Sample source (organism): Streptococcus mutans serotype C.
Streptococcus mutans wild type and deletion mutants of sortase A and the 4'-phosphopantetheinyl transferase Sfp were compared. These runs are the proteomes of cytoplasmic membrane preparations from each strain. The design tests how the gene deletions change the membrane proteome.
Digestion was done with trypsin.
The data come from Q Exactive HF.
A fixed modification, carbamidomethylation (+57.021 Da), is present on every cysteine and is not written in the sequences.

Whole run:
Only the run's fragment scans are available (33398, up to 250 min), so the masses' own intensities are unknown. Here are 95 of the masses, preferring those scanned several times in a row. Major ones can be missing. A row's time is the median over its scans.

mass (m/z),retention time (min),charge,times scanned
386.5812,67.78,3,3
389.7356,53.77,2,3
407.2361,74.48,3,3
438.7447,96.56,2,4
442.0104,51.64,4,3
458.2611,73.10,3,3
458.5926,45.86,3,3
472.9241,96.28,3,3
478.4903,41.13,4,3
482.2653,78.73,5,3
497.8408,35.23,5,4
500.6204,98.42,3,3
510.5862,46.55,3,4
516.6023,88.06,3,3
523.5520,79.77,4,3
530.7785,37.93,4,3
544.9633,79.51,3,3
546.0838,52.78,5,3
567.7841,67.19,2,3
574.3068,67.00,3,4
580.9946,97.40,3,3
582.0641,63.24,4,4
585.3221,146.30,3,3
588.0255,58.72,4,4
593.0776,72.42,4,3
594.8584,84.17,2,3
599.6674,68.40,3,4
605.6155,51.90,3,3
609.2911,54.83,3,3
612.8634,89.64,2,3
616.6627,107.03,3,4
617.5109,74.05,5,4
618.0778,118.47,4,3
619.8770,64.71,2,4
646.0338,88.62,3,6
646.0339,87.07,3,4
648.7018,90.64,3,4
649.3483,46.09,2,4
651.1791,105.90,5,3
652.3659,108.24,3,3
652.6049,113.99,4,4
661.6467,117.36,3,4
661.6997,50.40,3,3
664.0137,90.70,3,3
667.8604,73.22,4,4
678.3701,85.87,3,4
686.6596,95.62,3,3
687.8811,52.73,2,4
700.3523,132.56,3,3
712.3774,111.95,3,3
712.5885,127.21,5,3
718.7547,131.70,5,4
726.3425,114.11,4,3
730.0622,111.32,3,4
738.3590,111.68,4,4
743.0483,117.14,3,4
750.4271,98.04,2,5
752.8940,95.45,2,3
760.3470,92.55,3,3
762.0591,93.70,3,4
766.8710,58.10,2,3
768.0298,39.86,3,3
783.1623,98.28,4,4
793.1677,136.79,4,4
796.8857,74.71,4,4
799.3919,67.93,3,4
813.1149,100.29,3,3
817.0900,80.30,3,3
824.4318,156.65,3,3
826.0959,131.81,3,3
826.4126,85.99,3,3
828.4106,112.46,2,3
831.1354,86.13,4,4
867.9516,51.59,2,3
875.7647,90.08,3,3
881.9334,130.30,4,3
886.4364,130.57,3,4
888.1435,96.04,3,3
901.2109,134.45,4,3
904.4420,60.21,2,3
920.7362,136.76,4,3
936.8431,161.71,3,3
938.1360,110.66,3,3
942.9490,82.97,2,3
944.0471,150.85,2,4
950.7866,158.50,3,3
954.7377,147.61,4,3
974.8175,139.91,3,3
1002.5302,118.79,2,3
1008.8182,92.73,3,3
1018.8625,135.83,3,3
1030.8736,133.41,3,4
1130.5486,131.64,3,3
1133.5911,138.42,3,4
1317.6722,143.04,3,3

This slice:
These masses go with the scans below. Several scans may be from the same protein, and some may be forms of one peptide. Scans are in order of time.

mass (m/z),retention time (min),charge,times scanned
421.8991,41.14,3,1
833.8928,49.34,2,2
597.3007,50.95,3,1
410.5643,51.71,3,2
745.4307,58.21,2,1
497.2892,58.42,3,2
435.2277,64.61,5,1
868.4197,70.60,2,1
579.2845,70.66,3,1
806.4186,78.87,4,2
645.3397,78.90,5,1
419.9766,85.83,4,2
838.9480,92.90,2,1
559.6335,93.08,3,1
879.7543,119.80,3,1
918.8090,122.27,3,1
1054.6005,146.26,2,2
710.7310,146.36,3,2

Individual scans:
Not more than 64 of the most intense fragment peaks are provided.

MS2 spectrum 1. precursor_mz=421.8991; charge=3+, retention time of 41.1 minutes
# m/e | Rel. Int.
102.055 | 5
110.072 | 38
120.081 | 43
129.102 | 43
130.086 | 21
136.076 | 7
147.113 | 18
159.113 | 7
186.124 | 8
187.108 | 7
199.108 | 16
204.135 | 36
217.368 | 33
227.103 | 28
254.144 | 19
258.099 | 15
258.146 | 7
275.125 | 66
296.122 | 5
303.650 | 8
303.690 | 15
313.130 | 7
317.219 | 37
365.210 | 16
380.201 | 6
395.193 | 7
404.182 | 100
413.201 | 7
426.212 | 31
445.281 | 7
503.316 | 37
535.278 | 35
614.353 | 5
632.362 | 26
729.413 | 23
Candidate sequences:
1) HHFLPESVLGK [99%]
Protein: Aquaporin family protein (IGS65_005880, A0AAX1K0R9)
Annotation:
- 102.055: imm E
- 110.072: imm H
- 120.081: imm F
- 129.102: y1-H2O
- 130.086: y1-NH3
- 147.113: y1
- 159.113: y3++
- 186.124: y2-H2O
- 187.108: y2-NH3
- 199.108: internal PE-CO
- 204.135: y2
- 227.103: internal PE
- 275.125: b2
- 317.219: y3
- 365.210: y7++
- 404.182: b3-H2O
- 413.201: internal PESV
- 503.316: y5
- 535.278: b4
- 614.353: y6-H2O
- 632.362: y6
- 729.413: y7

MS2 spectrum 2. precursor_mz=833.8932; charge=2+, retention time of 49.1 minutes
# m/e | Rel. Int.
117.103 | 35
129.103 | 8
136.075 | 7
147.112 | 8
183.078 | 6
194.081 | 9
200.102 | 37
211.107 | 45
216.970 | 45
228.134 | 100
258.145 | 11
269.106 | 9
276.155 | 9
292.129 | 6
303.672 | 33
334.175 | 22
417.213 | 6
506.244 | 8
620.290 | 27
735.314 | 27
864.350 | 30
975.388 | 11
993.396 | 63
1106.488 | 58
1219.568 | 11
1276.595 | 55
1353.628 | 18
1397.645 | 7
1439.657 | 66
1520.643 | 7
Candidate sequences:
1) VQYGLIEEDNTEEK [99%]
Protein: Protein RecA (recA, P27624)
Annotation:
- 129.103: y1-H2O
- 136.075: imm Y
- 147.112: y1
- 211.107: b2-NH3
- 228.134: b2
- 258.145: y2-H2O
- 276.155: y2
- 292.129: internal QY
- 334.175: internal YGL
- 506.244: y4
- 620.290: y5
- 735.314: y6
- 864.350: y7
- 975.388: y8-H2O
- 993.396: y8
- 1106.488: y9
- 1219.568: y10
- 1276.595: y11
- 1439.657: y12

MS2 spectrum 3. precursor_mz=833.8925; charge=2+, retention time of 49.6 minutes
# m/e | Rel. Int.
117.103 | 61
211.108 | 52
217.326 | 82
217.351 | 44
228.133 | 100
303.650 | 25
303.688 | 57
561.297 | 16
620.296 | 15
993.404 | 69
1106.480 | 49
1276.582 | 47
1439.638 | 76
Same precursor as scan 2. Recurring here: scan 2's b2, y5, y8, y9, y11 and y12.
Candidate sequences:
1) VQYGLIEEDNTEEK [90%]
Protein: Protein RecA (recA, P27624)
Annotation:
- 211.108: b2-NH3
- 228.133: b2
- 561.297: b5
- 620.296: y5
- 993.404: y8
- 1106.480: y9
- 1276.582: y11
- 1439.638: y12

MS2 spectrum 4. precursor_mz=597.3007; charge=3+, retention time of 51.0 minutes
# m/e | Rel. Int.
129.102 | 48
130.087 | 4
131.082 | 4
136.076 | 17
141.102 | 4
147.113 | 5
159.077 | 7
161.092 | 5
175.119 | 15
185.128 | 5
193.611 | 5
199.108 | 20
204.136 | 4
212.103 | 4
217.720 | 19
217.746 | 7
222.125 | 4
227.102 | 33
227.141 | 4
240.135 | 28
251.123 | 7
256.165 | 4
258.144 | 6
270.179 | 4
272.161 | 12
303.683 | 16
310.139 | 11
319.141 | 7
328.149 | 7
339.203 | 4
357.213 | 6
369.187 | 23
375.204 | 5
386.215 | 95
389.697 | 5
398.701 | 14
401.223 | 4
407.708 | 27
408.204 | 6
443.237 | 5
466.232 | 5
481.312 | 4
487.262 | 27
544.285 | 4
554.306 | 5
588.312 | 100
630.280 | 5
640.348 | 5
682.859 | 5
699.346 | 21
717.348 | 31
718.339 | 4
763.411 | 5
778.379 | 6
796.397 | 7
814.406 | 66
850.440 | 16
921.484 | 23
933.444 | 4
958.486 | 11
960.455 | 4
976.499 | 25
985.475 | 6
Candidate sequences:
1) EKVGIMFGNPETTPGGR [99%]
Protein: Protein RecA (recA, P27624)
Annotation:
- 175.119: y1
- 193.611: y4++
- 199.108: b4-NH3++
- 212.103: internal NP
- 227.102: internal PE
- 240.135: b2-H2O
- 258.144: b2
- 270.179: internal VGI
- 310.139: internal PET-H2O
- 319.141: internal FGN
- 328.149: internal PET
- 339.203: b3-H2O
- 357.213: b3
- 369.187: y4-NH3
- 386.215: y4
- 398.701: y8-H2O++
- 401.223: internal VGIM
- 407.708: y8++
- 487.262: y5
- 588.312: y6
- 640.348: b6-H2O
- 699.346: y7-H2O
- 717.348: y7
- 796.397: y8-H2O
- 814.406: y8
- 958.486: b9-H2O
- 976.499: b9
- 985.475: y10

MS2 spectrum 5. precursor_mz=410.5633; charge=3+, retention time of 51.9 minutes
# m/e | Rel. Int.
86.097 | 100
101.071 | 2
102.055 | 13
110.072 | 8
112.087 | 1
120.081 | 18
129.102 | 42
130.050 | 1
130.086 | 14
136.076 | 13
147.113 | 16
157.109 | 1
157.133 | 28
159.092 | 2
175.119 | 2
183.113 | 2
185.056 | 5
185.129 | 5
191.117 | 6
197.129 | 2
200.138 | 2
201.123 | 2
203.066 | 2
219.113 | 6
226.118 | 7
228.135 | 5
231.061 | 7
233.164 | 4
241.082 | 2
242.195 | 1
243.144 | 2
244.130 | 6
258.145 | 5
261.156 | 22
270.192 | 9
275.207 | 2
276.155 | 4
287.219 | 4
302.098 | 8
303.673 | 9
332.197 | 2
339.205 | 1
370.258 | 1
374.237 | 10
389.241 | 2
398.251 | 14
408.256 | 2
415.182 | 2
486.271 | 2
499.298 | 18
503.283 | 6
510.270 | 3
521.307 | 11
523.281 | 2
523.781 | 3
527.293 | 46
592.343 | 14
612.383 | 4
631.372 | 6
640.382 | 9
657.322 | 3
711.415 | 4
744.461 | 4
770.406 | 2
Candidate sequences:
1) ALDDALKNIEK [99%]
Protein: Protein RecA (recA, P27624)
Annotation:
- 86.097: imm L/I
- 102.055: imm E
- 129.102: y1-H2O
- 130.086: y1-NH3
- 147.113: y1
- 157.133: a2
- 185.129: b2
- 258.145: y2-H2O
- 276.155: y2
- 302.098: internal DDA
- 389.241: y3
- 408.256: y7++
- 415.182: b4
- 503.283: y4
- 523.281: y9++
- 631.372: y5
- 744.461: y6

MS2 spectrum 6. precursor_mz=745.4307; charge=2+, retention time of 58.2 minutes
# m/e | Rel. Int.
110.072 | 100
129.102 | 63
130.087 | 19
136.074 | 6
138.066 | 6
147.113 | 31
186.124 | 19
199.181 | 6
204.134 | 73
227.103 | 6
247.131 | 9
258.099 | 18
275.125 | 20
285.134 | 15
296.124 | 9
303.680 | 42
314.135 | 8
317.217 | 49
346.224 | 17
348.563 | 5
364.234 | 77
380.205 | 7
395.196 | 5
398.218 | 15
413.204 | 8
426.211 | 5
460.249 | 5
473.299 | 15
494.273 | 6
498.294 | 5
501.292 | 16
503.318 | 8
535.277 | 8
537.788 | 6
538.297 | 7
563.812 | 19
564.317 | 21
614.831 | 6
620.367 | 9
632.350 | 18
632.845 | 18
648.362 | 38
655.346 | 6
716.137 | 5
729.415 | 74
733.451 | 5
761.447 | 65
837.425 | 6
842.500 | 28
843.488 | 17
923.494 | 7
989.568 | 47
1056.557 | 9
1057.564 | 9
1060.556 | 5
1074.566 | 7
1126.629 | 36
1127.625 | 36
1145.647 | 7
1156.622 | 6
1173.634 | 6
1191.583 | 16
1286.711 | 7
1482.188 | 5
Compared with scan 1, this peptide measures about 226.17 Da heavier. Shared peaks include that scan's y1, y2, y3, y5, y6 and y7. Shifted by that mass: that scan's b2 to 501.292 (b4 here), b4 to 761.447 (b6 here).
Candidate sequences:
1) LLHHFLPESVLGK [99%]
Protein: Aquaporin family protein (IGS65_005880, A0AAX1K0R9)
Annotation:
- 110.072: imm H
- 129.102: y1-H2O
- 130.087: y1-NH3
- 147.113: y1
- 186.124: y2-H2O
- 199.181: a2
- 204.134: y2
- 227.103: internal PE
- 247.131: internal HH-CO
- 275.125: internal HH
- 285.134: internal HF
- 296.124: internal PES-H2O
- 314.135: internal PES
- 317.217: y3
- 346.224: b3-H2O
- 364.234: b3
- 398.218: internal HFL
- 413.204: internal PESV
- 473.299: a4
- 494.273: b8++
- 501.292: b4
- 503.318: y5
- 535.277: internal LHHF
- 537.788: b9++
- 563.812: y10++
- 564.317: y10++ iso1
- 620.367: a5
- 632.350: y6
- 648.362: b5
- 729.415: y7
- 733.451: a6
- 761.447: b6
- 842.500: y8
- 989.568: y9
- 1056.557: b9-H2O
- 1057.564: b9-H2O iso1
- 1074.566: b9
- 1126.629: y10
- 1127.625: y10 iso1
- 1145.647: a10
- 1173.634: b10
- 1286.711: b11

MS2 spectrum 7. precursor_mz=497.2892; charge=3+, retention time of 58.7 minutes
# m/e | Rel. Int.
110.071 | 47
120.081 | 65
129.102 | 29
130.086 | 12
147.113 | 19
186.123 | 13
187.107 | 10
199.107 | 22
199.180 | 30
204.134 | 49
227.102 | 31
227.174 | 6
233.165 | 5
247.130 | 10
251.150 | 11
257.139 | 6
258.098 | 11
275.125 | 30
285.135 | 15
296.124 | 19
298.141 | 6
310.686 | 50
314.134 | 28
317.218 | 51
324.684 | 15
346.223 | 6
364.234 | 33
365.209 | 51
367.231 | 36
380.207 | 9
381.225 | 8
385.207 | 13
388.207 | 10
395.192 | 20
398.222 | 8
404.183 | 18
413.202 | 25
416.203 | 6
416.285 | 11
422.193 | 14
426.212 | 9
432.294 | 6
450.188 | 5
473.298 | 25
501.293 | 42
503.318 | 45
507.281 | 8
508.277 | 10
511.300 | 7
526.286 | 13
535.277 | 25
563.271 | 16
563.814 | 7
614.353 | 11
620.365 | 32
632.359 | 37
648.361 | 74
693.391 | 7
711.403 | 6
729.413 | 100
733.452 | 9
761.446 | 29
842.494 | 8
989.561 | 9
Same neutral mass as scan 6, in a different charge state and at about the same time. Shared peaks include that scan's y2, y3, y5, y6, y7, y8, y9 and y10++.
Candidate sequences:
1) LLHHFLPESVLGK [99%]
Protein: Aquaporin family protein (IGS65_005880, A0AAX1K0R9)
Annotation:
- 110.071: imm H
- 120.081: imm F
- 129.102: y1-H2O
- 130.086: y1-NH3
- 147.113: y1
- 186.123: y2-H2O
- 187.107: y2-NH3
- 199.107: internal PE-CO
- 199.180: a2
- 204.134: y2
- 227.102: internal PE
- 227.174: b2
- 247.130: internal HH-CO
- 251.150: b4++
- 257.139: internal HF-CO
- 275.125: internal HH
- 285.135: internal HF
- 296.124: internal PES-H2O
- 314.134: internal PES
- 317.218: y3
- 324.684: b5++
- 346.223: b3-H2O
- 364.234: b3
- 365.209: y7++
- 381.225: b6++
- 388.207: internal LHH
- 413.202: internal PESV
- 416.285: y4
- 422.193: internal HHF
- 473.298: a4
- 501.293: b4
- 503.318: y5
- 526.286: internal PESVL
- 535.277: internal LHHF
- 563.814: y10++
- 614.353: y6-H2O
- 620.365: a5
- 632.359: y6
- 648.361: b5
- 711.403: y7-H2O
- 729.413: y7
- 733.452: a6
- 761.446: b6
- 842.494: y8
- 989.561: y9

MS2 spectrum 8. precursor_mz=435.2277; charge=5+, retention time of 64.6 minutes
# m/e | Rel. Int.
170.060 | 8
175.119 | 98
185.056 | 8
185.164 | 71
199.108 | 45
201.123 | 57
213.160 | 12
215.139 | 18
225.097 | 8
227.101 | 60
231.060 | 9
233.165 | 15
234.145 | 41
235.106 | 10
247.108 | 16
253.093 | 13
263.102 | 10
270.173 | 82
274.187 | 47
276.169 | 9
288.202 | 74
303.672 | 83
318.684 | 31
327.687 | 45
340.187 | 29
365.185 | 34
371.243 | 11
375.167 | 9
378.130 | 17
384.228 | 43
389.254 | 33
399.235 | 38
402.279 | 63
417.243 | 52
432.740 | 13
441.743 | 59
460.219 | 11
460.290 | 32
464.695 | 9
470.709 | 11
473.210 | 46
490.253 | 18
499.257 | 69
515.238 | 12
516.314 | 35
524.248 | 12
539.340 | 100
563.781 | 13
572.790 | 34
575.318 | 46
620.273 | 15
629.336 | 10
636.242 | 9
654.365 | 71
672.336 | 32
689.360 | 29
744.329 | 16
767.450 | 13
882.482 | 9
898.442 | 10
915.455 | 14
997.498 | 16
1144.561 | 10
Candidate sequences:
1) KFLADNPEIFDDIDHKVR [99%]
Protein: Protein RecA (recA, P27624)
Annotation:
- 175.119: y1
- 199.108: internal PE-CO
- 225.097: internal DH-CO
- 227.101: internal PE
- 231.060: internal DD
- 235.106: internal FD-CO
- 253.093: internal DH
- 263.102: internal FD
- 270.173: y4++
- 274.187: y2
- 276.169: b2
- 318.684: y5-H2O++
- 327.687: y5++
- 340.187: internal PEI
- 371.243: b3-H2O
- 378.130: internal FDD
- 384.228: y6++
- 389.254: b3
- 402.279: y3
- 432.740: y7-H2O++
- 441.743: y7++
- 460.290: b4
- 490.253: y8-H2O++
- 499.257: y8++
- 539.340: y4
- 563.781: y9-H2O++
- 572.790: y9++
- 575.318: b5
- 629.336: y10++
- 654.365: y5
- 672.336: b6-NH3
- 689.360: b6
- 767.450: y6
- 882.482: y7
- 915.455: b8
- 997.498: y8
- 1144.561: y9

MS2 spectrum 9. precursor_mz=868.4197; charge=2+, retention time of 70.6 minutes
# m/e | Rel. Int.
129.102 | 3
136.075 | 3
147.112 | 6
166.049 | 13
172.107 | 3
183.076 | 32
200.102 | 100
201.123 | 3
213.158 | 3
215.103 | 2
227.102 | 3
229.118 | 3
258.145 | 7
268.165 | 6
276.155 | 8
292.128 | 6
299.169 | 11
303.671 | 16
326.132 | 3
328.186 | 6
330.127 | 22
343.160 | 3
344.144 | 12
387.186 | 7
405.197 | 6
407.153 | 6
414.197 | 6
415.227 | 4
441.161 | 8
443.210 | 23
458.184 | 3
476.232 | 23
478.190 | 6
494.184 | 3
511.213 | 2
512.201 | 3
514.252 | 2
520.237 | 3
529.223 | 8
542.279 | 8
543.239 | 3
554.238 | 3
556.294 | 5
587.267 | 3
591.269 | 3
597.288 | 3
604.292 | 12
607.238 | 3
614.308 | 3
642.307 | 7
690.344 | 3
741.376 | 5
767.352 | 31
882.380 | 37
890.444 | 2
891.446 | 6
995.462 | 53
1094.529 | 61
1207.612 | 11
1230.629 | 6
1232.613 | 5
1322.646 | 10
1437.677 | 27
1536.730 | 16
Candidate sequences:
1) AQVDDIVIDYQAEEK [99%]
Protein: YtxH domain-containing protein (IGS65_004275, A0AAX1K5R0)
Annotation:
- 129.102: y1-H2O
- 136.075: imm Y
- 147.112: y1
- 172.107: a2
- 183.076: b2-NH3
- 200.102: b2
- 201.123: internal DI-CO
- 213.158: internal IV
- 215.103: internal VD
- 229.118: internal DI
- 258.145: y2-H2O
- 276.155: y2
- 292.128: internal YQ
- 299.169: b3
- 328.186: internal DIV
- 330.127: internal VDD
- 343.160: internal QVD
- 344.144: internal DDI
- 387.186: y3-H2O
- 405.197: y3
- 407.153: internal DYQ
- 414.197: b4
- 443.210: internal VDDI
- 458.184: internal QVDD
- 476.232: y4
- 478.190: internal DYQA
- 511.213: b5-H2O
- 512.201: b5-NH3
- 520.237: internal IDYQ
- 529.223: b5
- 587.267: y5-NH3
- 604.292: y5
- 614.308: a6
- 642.307: b6
- 741.376: b7
- 767.352: y6
- 882.380: y7
- 995.462: y8
- 1094.529: y9
- 1207.612: y10
- 1322.646: y11
- 1437.677: y12
- 1536.730: y13

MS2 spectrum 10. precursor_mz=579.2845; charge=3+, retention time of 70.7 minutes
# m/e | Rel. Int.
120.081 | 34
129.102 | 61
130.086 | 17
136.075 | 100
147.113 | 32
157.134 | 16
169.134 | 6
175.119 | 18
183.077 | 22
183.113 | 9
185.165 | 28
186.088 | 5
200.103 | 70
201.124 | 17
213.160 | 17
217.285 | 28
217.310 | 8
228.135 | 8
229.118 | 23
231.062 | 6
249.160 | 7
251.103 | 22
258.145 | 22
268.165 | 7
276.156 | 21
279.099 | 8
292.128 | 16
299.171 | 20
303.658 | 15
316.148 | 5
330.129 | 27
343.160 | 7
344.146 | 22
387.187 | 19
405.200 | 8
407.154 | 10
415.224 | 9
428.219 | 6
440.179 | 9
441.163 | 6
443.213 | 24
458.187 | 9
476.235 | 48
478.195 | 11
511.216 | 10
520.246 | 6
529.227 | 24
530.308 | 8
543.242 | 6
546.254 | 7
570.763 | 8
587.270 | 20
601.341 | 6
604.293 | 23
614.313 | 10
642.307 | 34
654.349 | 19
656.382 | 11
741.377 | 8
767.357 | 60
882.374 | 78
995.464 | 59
The same neutral mass as scan 9, in a different charge state and at about the same time. Shared peaks include that scan's b7, y1, y2, y3, y4, y5, y6 and y8.
Candidate sequences:
1) AQVDDIVIDYQAEEK [99%]
Protein: YtxH domain-containing protein (IGS65_004275, A0AAX1K5R0)
Annotation:
- 129.102: y1-H2O
- 130.086: y1-NH3
- 136.075: imm Y
- 147.113: y1
- 183.077: b2-NH3
- 185.165: internal IV-CO
- 200.103: b2
- 201.124: internal DI-CO
- 213.160: internal IV
- 228.135: internal QV
- 229.118: internal DI
- 231.062: internal DD
- 251.103: internal DY-CO
- 258.145: y2-H2O
- 276.156: y2
- 279.099: internal DY
- 292.128: internal YQ
- 299.171: b3
- 330.129: internal VDD
- 343.160: internal QVD
- 344.146: internal DDI
- 387.187: y3-H2O
- 405.200: y3
- 407.154: internal DYQ
- 443.213: internal VDDI
- 458.187: internal QVDD
- 476.235: y4
- 478.195: internal DYQA
- 511.216: b5-H2O
- 529.227: b5
- 587.270: y5-NH3
- 604.293: y5
- 614.313: a6
- 642.307: b6
- 741.377: b7
- 767.357: y6
- 995.464: y8

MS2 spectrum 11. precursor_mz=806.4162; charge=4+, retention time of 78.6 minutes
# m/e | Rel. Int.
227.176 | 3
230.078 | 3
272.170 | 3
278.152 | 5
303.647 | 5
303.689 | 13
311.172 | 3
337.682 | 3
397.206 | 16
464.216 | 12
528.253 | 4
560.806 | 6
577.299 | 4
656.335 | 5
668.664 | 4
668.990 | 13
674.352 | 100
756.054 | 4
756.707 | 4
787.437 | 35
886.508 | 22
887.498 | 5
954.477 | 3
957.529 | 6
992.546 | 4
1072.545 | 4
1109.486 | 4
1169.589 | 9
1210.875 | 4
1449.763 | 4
Candidate sequences:
1) LSQVKDHLAQTVEKAEASTNDAVIPLGEMK [90%]
Protein: YtxH domain-containing protein (IGS65_004275, A0AAX1K5R0)
Annotation:
- 230.078: internal ND
- 278.152: y2
- 311.172: b3-H2O
- 337.682: y6++
- 397.206: internal PLGE
- 464.216: y4
- 560.806: b10++
- 577.299: y5
- 656.335: y6-H2O
- 674.352: y6
- 756.054: b21+++
- 787.437: y7
- 886.508: y8
- 957.529: y9
- 992.546: b9
- 1169.589: y11-NH3
- 1449.763: b13

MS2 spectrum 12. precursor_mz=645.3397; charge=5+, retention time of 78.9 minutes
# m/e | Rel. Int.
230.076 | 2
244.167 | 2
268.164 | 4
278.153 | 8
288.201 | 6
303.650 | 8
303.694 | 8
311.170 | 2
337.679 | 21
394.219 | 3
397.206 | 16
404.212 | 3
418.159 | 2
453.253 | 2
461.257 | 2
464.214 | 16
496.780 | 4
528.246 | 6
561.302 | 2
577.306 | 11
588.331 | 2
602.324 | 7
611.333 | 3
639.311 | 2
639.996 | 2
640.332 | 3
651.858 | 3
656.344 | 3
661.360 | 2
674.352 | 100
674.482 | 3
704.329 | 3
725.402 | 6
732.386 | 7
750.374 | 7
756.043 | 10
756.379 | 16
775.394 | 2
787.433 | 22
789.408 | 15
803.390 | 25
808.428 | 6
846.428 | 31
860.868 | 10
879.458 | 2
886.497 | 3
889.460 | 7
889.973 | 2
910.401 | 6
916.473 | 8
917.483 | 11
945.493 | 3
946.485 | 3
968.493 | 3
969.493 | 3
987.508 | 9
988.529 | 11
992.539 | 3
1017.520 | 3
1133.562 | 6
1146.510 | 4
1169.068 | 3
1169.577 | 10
The same neutral mass as scan 11, in a different charge state and at about the same time. Recurring here: that scan's b21+++, y2, y4, y5, y6, y6++, y7 and y8.
Candidate sequences:
1) LSQVKDHLAQTVEKAEASTNDAVIPLGEMK [90%]
Protein: YtxH domain-containing protein (IGS65_004275, A0AAX1K5R0)
Annotation:
- 230.076: internal ND
- 268.164: internal PLG
- 278.153: y2
- 311.170: b3-H2O
- 337.679: y6++
- 394.219: y7++
- 397.206: internal PLGE
- 461.257: b8++
- 464.214: y4
- 496.780: b9++
- 528.246: internal PLGEM
- 577.306: y5
- 602.324: b11-H2O++
- 611.333: b11++
- 651.858: b12-H2O++
- 656.344: y6-H2O
- 674.352: y6
- 725.402: b13++
- 756.043: b21+++
- 756.379: b21+++ iso1
- 787.433: y7
- 808.428: b7
- 886.497: y8
- 889.460: b16++
- 916.473: b17-NH3++
- 968.493: b18++
- 992.539: b9
- 1133.562: b21++
- 1169.068: b22++
- 1169.577: y11-NH3
Probably co-isolated: DFKPDTVIAVGGGSALDAAK/3 at m/z 644.67, with y4 404.212, y6 588.331, y8 732.386, y9 789.408, b7 803.390, y10 846.428, y11 945.493, b9 987.508

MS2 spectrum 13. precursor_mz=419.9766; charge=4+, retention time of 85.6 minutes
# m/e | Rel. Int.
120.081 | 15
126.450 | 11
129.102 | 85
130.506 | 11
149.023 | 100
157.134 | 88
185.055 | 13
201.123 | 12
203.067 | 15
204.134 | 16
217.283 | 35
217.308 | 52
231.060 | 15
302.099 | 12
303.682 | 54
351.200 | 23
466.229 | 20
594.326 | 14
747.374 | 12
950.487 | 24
Candidate sequences:
1) ALDDALKNIEKDFGK [90%]
Protein: Protein RecA (recA, P27624)
Annotation:
- 120.081: imm F
- 129.102: y1-H2O
- 157.134: a2
- 204.134: y2
- 302.099: internal DDA
- 351.200: y3
- 466.229: y4
- 594.326: y5
- 950.487: y8

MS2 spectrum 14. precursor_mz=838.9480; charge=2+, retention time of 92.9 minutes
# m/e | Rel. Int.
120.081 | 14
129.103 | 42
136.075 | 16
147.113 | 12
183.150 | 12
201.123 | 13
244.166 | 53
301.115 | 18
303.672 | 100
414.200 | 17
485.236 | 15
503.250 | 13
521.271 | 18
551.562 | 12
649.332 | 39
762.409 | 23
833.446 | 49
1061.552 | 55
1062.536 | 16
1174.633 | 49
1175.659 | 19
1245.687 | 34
Candidate sequences:
1) SSGSLALDIALGAGGYPK [99%]
Protein: Protein RecA (recA, P27624)
Annotation:
- 129.103: y1-H2O
- 136.075: imm Y
- 147.113: y1
- 201.123: internal SL
- 244.166: y2
- 301.115: b4-H2O
- 414.200: b5-H2O
- 485.236: b6-H2O
- 503.250: b6
- 521.271: y5
- 649.332: y7
- 762.409: y8
- 833.446: y9
- 1061.552: y11
- 1174.633: y12
- 1245.687: y13

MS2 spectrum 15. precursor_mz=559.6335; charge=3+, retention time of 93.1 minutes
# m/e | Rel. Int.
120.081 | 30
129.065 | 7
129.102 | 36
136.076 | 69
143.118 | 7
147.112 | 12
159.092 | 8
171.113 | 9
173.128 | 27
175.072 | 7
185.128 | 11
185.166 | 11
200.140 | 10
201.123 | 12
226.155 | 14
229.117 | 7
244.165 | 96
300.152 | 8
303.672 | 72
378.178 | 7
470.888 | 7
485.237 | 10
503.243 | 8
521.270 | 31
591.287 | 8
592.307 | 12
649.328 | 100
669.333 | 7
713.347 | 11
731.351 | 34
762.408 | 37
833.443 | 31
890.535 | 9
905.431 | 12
Same neutral mass as scan 14, in a different charge state and at about the same time. Recurring here: scan 14's b6, y1, y2, y5, y7, y8 and y9.
Candidate sequences:
1) SSGSLALDIALGAGGYPK [99%]
Protein: Protein RecA (recA, P27624)
Annotation:
- 129.065: internal GA
- 129.102: y1-H2O
- 136.076: imm Y
- 143.118: internal LG-CO
- 147.112: y1
- 171.113: internal LG
- 173.128: internal SL-CO
- 175.072: b2
- 185.128: internal LA
- 201.123: internal SL
- 226.155: y2-H2O
- 229.117: internal LD
- 244.165: y2
- 300.152: internal ALD
- 485.237: b6-H2O
- 503.243: b6
- 521.270: y5
- 592.307: y6
- 649.328: y7
- 713.347: b8-H2O
- 731.351: b8
- 762.408: y8
- 833.443: y9

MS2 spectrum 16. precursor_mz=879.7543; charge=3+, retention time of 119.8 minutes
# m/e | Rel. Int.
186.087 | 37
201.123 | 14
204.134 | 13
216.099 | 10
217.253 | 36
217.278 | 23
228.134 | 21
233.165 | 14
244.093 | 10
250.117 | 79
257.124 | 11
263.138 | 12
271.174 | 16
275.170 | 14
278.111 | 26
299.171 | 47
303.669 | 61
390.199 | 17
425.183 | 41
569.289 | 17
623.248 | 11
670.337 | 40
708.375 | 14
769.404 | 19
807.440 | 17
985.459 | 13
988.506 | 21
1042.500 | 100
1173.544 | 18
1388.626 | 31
Candidate sequences:
1) NYFGGEIVQQLNTMGTDVTSSTFK [90%]
Protein: Aquaporin family protein (IGS65_005880, A0AAX1K0R9)
Annotation:
- 201.123: internal VT
- 228.134: internal VQ
- 244.093: internal GGE
- 250.117: a2
- 257.124: internal QQ
- 278.111: b2
- 425.183: b3
- 569.289: y5
- 670.337: y6
- 769.404: y7
- 1042.500: y10
- 1173.544: y11
- 1388.626: y13

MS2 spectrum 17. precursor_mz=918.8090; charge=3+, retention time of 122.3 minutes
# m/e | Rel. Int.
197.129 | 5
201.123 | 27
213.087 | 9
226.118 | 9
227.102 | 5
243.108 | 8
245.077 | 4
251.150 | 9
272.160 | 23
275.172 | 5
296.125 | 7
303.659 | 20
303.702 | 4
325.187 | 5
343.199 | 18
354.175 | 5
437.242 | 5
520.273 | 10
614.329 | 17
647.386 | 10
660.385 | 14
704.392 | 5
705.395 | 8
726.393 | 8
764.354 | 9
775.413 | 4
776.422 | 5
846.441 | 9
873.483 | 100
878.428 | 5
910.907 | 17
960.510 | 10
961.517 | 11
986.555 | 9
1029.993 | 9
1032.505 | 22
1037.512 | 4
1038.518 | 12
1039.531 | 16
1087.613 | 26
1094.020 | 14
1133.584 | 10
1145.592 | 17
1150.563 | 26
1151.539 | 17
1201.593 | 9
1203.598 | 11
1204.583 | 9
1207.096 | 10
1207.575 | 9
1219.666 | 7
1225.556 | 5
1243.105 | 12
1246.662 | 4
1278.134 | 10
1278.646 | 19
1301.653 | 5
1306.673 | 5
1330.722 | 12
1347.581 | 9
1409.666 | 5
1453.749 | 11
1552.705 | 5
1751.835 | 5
Candidate sequences: unknown

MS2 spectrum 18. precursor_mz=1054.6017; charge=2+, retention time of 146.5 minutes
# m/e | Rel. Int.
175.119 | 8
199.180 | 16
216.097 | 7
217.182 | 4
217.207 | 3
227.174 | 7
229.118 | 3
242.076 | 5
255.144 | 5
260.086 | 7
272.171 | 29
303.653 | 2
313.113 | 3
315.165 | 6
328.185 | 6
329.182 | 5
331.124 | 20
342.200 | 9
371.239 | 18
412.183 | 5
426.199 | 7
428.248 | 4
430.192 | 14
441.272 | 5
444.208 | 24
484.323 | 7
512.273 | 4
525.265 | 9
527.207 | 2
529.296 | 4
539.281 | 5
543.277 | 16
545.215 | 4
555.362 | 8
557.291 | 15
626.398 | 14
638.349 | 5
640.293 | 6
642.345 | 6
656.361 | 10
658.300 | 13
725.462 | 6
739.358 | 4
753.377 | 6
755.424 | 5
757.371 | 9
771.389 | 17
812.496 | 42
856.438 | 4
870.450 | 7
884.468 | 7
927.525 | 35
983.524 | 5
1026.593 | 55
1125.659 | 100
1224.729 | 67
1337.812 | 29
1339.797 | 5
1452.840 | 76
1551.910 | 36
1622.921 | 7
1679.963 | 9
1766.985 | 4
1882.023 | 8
Candidate sequences:
1) LIDSGAVDLVVVDSVAALVPR [99%]
Protein: Protein RecA (recA, P27624)
Annotation:
- 175.119: y1
- 199.180: a2
- 216.097: internal SGA
- 227.174: b2
- 229.118: internal ID
- 242.076: internal DSG-H2O
- 255.144: y2-NH3
- 260.086: internal DSG
- 272.171: y2
- 315.165: internal SGAV
- 328.185: internal VDL
- 329.182: internal SVAA
- 331.124: internal DSGA
- 342.200: b3
- 371.239: y3
- 484.323: y4
- 529.296: a6
- 539.281: b6-H2O
- 555.362: y5
- 557.291: b6
- 626.398: y6
- 638.349: b7-H2O
- 656.361: b7
- 725.462: y7
- 753.377: b8-H2O
- 771.389: b8
- 812.496: y8
- 884.468: b9
- 927.525: y9
- 1026.593: y10
- 1125.659: y11
- 1224.729: y12
- 1337.812: y13
- 1452.840: y14
- 1551.910: y15
- 1679.963: y17
- 1766.985: y18
- 1882.023: y19

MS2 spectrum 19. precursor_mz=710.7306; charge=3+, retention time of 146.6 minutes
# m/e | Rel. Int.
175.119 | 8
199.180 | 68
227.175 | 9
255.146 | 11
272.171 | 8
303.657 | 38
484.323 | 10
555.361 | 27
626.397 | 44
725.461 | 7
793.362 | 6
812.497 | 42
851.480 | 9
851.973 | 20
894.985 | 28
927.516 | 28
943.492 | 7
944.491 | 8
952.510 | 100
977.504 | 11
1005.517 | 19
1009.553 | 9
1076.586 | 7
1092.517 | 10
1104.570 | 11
Against scan 18, this peptide measures about 21.98 Da heavier. Shared peaks include that scan's y1, y2, y4, y5, y6, y7, y8 and y9. Moved by the same mass: scan 18's b8 to 793.362.
Candidate sequences:
1) LIDSGAVDLVVVDSVAALVPR with a sodium ion in place of a proton (+21.982 Da) (unlocalised) [90%]
Protein: Protein RecA (recA, P27624)
Annotation:
- 175.119: y1
- 199.180: a2
- 227.175: b2
- 255.146: y2-NH3
- 272.171: y2
- 484.323: y4
- 555.361: y5
- 626.397: y6
- 725.461: y7
- 793.362: b8
- 812.497: y8
- 851.480: y17++
- 894.985: y18++
- 927.516: y9
- 943.492: y19-H2O++
- 952.510: y19++
- 1005.517: b10
- 1009.553: y10-NH3
- 1076.586: a11
- 1104.570: b11

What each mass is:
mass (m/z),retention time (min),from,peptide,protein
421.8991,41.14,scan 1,HHFLPESVLGK,Aquaporin family protein (A0AAX1K0R9)
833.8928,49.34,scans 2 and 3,VQYGLIEEDNTEEK,recA
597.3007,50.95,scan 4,EKVGIMFGNPETTPGGR,recA
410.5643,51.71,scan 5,ALDDALKNIEK,recA
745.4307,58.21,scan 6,LLHHFLPESVLGK,Aquaporin family protein (A0AAX1K0R9)
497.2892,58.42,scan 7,LLHHFLPESVLGK,Aquaporin family protein (A0AAX1K0R9)
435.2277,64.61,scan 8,KFLADNPEIFDDIDHKVR,recA
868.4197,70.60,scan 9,AQVDDIVIDYQAEEK,YtxH domain-containing protein (A0AAX1K5R0)
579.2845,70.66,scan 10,AQVDDIVIDYQAEEK,YtxH domain-containing protein (A0AAX1K5R0)
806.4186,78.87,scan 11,LSQVKDHLAQTVEKAEASTNDAVIPLGEMK,YtxH domain-containing protein (A0AAX1K5R0)
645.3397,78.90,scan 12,LSQVKDHLAQTVEKAEASTNDAVIPLGEMK,YtxH domain-containing protein (A0AAX1K5R0)
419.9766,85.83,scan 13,ALDDALKNIEKDFGK,recA
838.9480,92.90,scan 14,SSGSLALDIALGAGGYPK,recA
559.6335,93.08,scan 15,SSGSLALDIALGAGGYPK,recA
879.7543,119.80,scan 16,NYFGGEIVQQLNTMGTDVTSSTFK,Aquaporin family protein (A0AAX1K0R9)
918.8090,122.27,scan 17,unlabelled,-
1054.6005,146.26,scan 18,LIDSGAVDLVVVDSVAALVPR,recA
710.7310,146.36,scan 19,LIDSGAVDLVVVDSVAALVPR with a sodium ion in place of a proton (+21.982 Da) (unlocalised),recA

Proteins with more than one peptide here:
- Scans 1, 6, 7 and 16: 3 peptides of Aquaporin family protein (IGS65_005880, A0AAX1K0R9). These scans cover residues 168-191 and 243-255 of its 289 residues.
- Scans 2, 3, 4, 5, 8, 13, 14, 15, 18 and 19: 7 peptides of Protein RecA (recA, P27624). These scans cover residues 22-36, 54-71, 145-165, 210-226 and 324-355 of its 383 residues.
- Scans 9, 10, 11 and 12: 2 peptides of YtxH domain-containing protein (IGS65_004275, A0AAX1K5R0). These scans cover residues 103-147 of its 151 residues.